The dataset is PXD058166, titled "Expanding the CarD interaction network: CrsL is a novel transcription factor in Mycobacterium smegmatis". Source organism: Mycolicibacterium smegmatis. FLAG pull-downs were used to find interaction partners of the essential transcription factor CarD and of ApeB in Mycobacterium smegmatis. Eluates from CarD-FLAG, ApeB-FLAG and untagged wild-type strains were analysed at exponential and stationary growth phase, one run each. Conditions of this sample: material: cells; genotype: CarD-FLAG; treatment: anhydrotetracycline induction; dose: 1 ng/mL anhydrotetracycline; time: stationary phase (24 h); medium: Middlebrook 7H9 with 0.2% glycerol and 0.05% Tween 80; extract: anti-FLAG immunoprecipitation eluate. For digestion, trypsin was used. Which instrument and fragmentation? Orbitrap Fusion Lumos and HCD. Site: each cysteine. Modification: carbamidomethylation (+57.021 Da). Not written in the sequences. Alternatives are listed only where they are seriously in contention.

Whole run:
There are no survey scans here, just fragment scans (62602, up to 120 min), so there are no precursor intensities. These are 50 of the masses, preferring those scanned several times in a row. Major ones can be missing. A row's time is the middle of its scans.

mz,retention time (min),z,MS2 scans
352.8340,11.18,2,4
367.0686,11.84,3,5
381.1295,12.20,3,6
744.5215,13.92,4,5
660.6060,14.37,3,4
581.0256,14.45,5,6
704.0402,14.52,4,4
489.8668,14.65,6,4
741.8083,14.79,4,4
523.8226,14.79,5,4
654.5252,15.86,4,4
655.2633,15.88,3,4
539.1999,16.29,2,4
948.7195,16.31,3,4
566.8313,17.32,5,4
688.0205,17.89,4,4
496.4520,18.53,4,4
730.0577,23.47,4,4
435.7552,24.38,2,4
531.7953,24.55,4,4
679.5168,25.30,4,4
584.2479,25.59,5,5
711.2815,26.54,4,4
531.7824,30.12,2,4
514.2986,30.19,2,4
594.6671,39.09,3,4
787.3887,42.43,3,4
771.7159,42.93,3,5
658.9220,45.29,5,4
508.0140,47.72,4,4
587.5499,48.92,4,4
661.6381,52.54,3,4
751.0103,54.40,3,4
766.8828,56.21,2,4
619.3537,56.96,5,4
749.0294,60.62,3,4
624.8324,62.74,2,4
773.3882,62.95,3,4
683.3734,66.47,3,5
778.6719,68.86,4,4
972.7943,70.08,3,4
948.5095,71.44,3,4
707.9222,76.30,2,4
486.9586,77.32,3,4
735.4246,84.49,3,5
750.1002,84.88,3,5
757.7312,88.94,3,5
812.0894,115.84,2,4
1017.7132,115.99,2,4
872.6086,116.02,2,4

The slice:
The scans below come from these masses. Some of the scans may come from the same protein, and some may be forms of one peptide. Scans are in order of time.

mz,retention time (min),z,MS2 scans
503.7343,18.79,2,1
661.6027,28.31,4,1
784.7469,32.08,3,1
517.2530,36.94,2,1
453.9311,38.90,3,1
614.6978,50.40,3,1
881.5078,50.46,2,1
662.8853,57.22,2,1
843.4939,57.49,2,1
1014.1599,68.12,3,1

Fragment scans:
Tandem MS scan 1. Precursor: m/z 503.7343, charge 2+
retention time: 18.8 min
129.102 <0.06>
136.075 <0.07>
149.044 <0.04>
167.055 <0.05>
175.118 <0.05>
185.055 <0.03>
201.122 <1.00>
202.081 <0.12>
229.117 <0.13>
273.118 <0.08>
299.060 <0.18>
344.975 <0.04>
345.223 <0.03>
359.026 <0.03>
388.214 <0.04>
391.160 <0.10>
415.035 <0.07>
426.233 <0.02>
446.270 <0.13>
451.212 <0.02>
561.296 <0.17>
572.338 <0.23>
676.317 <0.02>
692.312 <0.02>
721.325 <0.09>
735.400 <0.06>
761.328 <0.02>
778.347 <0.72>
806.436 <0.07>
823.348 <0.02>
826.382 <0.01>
First choice: DIGCDTVAR (confident)
From: Phosphoesterase PA-phosphatase related protein (MSMEI_0618, I7G3N2)
Annotated peaks: y1 175.12, y3 345.22, y4 446.27, y5 561.30, y6 721.33, y7 778.35, b2 229.12, y7-NH3 761.33, a2 201.12

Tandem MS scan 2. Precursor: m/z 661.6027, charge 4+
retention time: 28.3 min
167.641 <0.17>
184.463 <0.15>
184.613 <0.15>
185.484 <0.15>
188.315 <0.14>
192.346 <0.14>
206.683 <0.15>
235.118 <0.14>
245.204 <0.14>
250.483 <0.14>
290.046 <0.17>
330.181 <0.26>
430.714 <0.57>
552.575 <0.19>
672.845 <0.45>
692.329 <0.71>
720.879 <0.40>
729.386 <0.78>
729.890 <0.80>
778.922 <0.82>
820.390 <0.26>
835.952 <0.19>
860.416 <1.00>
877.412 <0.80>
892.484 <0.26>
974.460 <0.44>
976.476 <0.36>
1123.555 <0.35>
First choice: YKTAPRPEGSGVTLVINPASGSGTGAR (possible)
From: Phosphoesterase PA-phosphatase related protein (MSMEI_0618, I7G3N2), if the peptide is right
Annotated peaks: y8 692.33, y10 860.42, y10²⁺ 430.71, y11 974.46, b13²⁺ 672.85, b14²⁺ 729.39, b15²⁺ 778.92, b17²⁺ 892.48, b14-NH3²⁺ 720.88, b14²⁺+i 729.89

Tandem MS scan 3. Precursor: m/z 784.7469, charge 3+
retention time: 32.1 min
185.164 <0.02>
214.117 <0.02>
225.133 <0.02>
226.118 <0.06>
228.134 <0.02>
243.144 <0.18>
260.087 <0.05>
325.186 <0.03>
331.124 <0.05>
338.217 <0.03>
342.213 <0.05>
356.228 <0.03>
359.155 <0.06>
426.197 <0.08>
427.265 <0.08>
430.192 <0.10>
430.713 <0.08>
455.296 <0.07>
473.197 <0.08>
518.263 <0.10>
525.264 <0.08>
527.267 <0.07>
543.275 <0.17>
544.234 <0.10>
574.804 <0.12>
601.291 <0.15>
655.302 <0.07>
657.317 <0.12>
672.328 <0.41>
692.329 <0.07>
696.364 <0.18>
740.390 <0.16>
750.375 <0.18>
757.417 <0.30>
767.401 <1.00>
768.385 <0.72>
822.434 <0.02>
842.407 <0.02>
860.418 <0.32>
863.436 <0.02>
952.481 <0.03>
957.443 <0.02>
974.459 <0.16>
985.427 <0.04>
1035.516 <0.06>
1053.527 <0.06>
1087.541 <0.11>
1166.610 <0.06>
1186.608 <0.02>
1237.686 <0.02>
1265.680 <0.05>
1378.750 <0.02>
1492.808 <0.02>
First choice: TAPRPEGSGVTLVINPASGSGTGAR (probable)
From: Phosphoesterase PA-phosphatase related protein (MSMEI_0618, I7G3N2)
Annotated peaks: y8 692.33, y10 860.42, y10²⁺ 430.71, y11 974.46, y12 1087.54, y13 1186.61, y18²⁺ 822.43, b10 952.48, b11 1053.53, b11²⁺ 527.27, b12 1166.61, b13 1265.68, b15 1492.81, y10-H2O 842.41, y11-NH3 957.44, b11-H2O 1035.52, b11-H2O²⁺ 518.26, b12-H2O²⁺ 574.80, a13 1237.69, internal INP 325.19, internal EGSG 331.12

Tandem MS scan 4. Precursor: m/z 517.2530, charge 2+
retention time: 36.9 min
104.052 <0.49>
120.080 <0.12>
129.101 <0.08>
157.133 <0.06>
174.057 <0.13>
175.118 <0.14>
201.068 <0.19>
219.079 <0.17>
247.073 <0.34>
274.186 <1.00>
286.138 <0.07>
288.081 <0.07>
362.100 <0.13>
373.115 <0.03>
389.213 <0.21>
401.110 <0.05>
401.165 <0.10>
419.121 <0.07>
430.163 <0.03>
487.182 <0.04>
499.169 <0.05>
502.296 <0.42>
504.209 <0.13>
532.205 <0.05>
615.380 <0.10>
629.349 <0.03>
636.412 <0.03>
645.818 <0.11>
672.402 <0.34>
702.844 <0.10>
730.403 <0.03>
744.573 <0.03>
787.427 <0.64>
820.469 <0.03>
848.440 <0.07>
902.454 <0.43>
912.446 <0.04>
First choice: MDDGLIDVR (confident)
From: Phosphoesterase PA-phosphatase related protein (MSMEI_0618, I7G3N2)
Annotated peaks: y1 175.12, y2 274.19, y3 389.21, y4 502.30, y5 615.38, y6 672.40, y7 787.43, y8 902.45, b2 247.07, b3 362.10, b4 419.12, b5 532.21, b4-H2O 401.11, a2 219.08, a5 504.21, internal DGL 286.14, internal DDG 288.08, internal DDGL 401.17, imm. M 104.05

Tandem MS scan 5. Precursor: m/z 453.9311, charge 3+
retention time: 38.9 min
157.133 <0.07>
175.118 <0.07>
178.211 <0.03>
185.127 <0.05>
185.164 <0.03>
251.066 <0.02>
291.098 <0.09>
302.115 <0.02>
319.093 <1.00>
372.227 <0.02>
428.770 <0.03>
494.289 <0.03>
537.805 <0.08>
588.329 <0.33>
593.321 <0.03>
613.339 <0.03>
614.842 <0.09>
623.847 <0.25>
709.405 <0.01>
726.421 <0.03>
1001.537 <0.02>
First choice: IATSMLLGRLER (confident)
From: Phosphoesterase PA-phosphatase related protein (MSMEI_0618, I7G3N2)
Annotated peaks: y1 175.12, y6²⁺ 372.23, y7²⁺ 428.77, y8²⁺ 494.29, y9²⁺ 537.81, y10²⁺ 588.33, y11²⁺ 623.85, b2 185.13, y5-NH3 613.34, y6-NH3 726.42, y11-H2O²⁺ 614.84, a2 157.13

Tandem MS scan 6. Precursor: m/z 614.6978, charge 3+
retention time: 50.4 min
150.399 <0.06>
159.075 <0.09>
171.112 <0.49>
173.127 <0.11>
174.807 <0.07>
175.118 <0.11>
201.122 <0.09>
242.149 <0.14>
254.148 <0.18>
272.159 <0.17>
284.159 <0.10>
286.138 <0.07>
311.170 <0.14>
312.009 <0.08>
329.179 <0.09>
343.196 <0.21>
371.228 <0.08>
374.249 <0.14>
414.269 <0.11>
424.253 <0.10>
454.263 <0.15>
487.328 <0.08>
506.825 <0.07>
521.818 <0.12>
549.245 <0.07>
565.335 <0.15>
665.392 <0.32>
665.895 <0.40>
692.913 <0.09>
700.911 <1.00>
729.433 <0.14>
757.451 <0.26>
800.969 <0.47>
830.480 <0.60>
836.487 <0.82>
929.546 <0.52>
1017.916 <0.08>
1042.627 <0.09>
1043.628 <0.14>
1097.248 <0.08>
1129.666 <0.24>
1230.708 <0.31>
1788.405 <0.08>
First choice: GIASLAVTSLVTNQIAKR (confident)
From: Phosphoesterase PA-phosphatase related protein (MSMEI_0618, I7G3N2)
Annotated peaks: y1 175.12, y3 374.25, y4 487.33, y6 729.43, y7 830.48, y8 929.55, y9 1042.63, y9²⁺ 521.82, y10 1129.67, y10²⁺ 565.34, y11 1230.71, y12²⁺ 665.39, y13²⁺ 700.91, y14²⁺ 757.45, y15²⁺ 800.97, y16²⁺ 836.49, b2 171.11, b3 242.15, b4 329.18, b4-H2O 311.17, b5-H2O 424.25, internal AS 159.08, internal SL-CO 173.13, internal SL 201.12, internal IAS-H2O 254.15, internal IAS 272.16, internal ASLA 343.20, internal SLAV 371.23, y12²⁺+i 665.90

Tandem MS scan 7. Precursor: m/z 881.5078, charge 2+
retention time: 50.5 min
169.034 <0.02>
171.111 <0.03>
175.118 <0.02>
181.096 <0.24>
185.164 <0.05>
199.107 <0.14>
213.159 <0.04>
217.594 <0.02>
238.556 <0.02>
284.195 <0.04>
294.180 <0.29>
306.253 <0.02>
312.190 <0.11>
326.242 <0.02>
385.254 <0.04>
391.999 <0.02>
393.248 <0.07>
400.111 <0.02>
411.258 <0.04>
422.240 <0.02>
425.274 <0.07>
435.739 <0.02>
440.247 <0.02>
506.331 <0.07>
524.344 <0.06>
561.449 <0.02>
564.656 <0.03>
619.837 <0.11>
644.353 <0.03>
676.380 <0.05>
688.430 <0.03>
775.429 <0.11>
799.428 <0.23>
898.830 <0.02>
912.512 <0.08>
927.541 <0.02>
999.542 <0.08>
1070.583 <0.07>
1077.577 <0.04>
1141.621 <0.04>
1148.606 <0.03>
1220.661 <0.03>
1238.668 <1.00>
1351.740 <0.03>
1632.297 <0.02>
First choice: IVPTIPAASLPTSEPLR (confident)
From: Phosphoesterase PA-phosphatase related protein (MSMEI_0618, I7G3N2)
Annotated peaks: y1 175.12, y3 385.25, y7 799.43, y8 912.51, y9 999.54, y10 1070.58, y11 1141.62, y12 1238.67, y12²⁺ 619.84, y13²⁺ 676.38, y15²⁺ 775.43, b2 213.16, b4 411.26, b5 524.34, y12-H2O 1220.66, b4-H2O 393.25, b5-H2O 506.33, a2 185.16, internal PT-CO 171.11, internal PT-H2O 181.10, internal PT 199.11, internal PTI-H2O 294.18, internal PTI 312.19, internal PAASL 440.25

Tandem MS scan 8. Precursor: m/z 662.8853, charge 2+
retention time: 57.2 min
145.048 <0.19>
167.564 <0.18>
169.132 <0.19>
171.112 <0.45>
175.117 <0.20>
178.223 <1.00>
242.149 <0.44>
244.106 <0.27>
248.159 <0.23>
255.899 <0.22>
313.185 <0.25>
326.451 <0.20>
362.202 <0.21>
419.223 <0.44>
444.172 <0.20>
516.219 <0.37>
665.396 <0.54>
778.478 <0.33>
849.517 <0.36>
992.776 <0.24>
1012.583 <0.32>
First choice: VAAAYALYLTLR (confident)
From: Phosphoesterase PA-phosphatase related protein (MSMEI_0618, I7G3N2)
Annotated peaks: y1 175.12, y5 665.40, y6 778.48, y7 849.52, y8 1012.58, b2 171.11, b3 242.15, b4 313.19

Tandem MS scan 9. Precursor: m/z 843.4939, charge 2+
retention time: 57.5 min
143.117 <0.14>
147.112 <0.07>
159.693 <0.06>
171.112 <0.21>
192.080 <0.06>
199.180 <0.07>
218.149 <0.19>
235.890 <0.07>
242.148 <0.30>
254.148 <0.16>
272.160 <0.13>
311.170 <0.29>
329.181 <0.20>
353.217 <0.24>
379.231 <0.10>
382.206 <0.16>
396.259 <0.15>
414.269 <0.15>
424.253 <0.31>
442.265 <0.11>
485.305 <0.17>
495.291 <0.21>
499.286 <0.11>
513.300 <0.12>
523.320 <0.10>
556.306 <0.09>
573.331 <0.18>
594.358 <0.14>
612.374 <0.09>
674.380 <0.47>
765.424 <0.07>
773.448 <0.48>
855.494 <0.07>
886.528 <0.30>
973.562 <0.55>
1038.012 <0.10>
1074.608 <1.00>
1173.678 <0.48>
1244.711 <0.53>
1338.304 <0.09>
Relative to scan 6, this peptide measures about 156.10 Da lighter. Shared peaks include scan 6's b2, b3 and b4. Moved by the same mass: scan 6's y3 to 218.15 (y2 here), y6 to 573.33 (y5 here), y7 to 674.38 (y6 here), y8 to 773.45 (y7 here), y9 to 886.53 (y8 here).
First choice: GIASLAVTSLVTNQIAK (confident)
From: Phosphoesterase PA-phosphatase related protein (MSMEI_0618, I7G3N2)
Annotated peaks: y1 147.11, y2 218.15, y5 573.33, y6 674.38, y7 773.45, y8 886.53, y9 973.56, y10 1074.61, y11 1173.68, y12 1244.71, b2 171.11, b3 242.15, b4 329.18, b5 442.27, b6 513.30, b7 612.37, y5-NH3 556.31, b4-H2O 311.17, b5-H2O 424.25, b6-H2O 495.29, b7-H2O 594.36, a2 143.12, a5 414.27, a6 485.31, internal IAS-H2O 254.15, internal IAS 272.16

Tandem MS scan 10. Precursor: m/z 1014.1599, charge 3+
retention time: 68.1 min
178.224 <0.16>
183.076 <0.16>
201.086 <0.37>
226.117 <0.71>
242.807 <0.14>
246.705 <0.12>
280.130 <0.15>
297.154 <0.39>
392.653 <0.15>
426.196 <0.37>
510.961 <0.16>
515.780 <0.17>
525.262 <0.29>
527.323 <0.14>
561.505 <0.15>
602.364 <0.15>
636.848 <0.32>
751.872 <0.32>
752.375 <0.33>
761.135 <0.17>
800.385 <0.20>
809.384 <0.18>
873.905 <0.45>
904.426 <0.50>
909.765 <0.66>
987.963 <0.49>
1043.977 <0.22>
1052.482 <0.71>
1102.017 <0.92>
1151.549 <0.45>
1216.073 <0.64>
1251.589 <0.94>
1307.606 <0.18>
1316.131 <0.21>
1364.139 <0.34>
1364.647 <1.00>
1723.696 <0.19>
First choice: EALPQAEVVELDEDDDIEEVLREAASR (confident)
From: Phosphoesterase PA-phosphatase related protein (MSMEI_0618, I7G3N2)
Annotated peaks: y9²⁺ 515.78, y11²⁺ 636.85, y13²⁺ 751.87, y14²⁺ 809.38, y15²⁺ 873.91, y17²⁺ 987.96, y18²⁺ 1052.48, y19²⁺ 1102.02, y20²⁺ 1151.55, y21²⁺ 1216.07, y22²⁺ 1251.59, y24²⁺ 1364.14, y24³⁺ 909.77, b2 201.09, y14-H2O²⁺ 800.39, y18-NH3²⁺ 1043.98, b2-H2O 183.08, internal PQ 226.12, internal PQA 297.15, internal PQAE 426.20, internal PQAEV 525.26, y13²⁺+i 752.38, y24²⁺+i 1364.65

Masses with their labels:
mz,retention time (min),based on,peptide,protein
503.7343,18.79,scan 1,DIGCDTVAR,Phosphoesterase PA-phosphatase related protein (I7G3N2)
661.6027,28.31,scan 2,YKTAPRPEGSGVTLVINPASGSGTGAR (uncertain),"Phosphoesterase PA-phosphatase related protein (I7G3N2), if the peptide is right"
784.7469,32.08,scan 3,TAPRPEGSGVTLVINPASGSGTGAR,Phosphoesterase PA-phosphatase related protein (I7G3N2)
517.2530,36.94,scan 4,MDDGLIDVR,Phosphoesterase PA-phosphatase related protein (I7G3N2)
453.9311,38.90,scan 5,IATSMLLGRLER,Phosphoesterase PA-phosphatase related protein (I7G3N2)
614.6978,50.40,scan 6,GIASLAVTSLVTNQIAKR,Phosphoesterase PA-phosphatase related protein (I7G3N2)
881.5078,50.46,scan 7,IVPTIPAASLPTSEPLR,Phosphoesterase PA-phosphatase related protein (I7G3N2)
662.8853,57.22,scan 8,VAAAYALYLTLR,Phosphoesterase PA-phosphatase related protein (I7G3N2)
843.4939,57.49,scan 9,GIASLAVTSLVTNQIAK,Phosphoesterase PA-phosphatase related protein (I7G3N2)
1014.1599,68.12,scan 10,EALPQAEVVELDEDDDIEEVLREAASR,Phosphoesterase PA-phosphatase related protein (I7G3N2)

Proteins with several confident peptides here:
- Scans 1, 3, 4, 5, 6, 7, 8, 9 and 10: 9 peptides of Phosphoesterase PA-phosphatase related protein (MSMEI_0618, I7G3N2). These scans cover residues 68-85, 177-193, 196-220, 227-253, 294-302, 353-364, 403-411 and 424-435 of its 487 residues. Scan 2 may belong here too.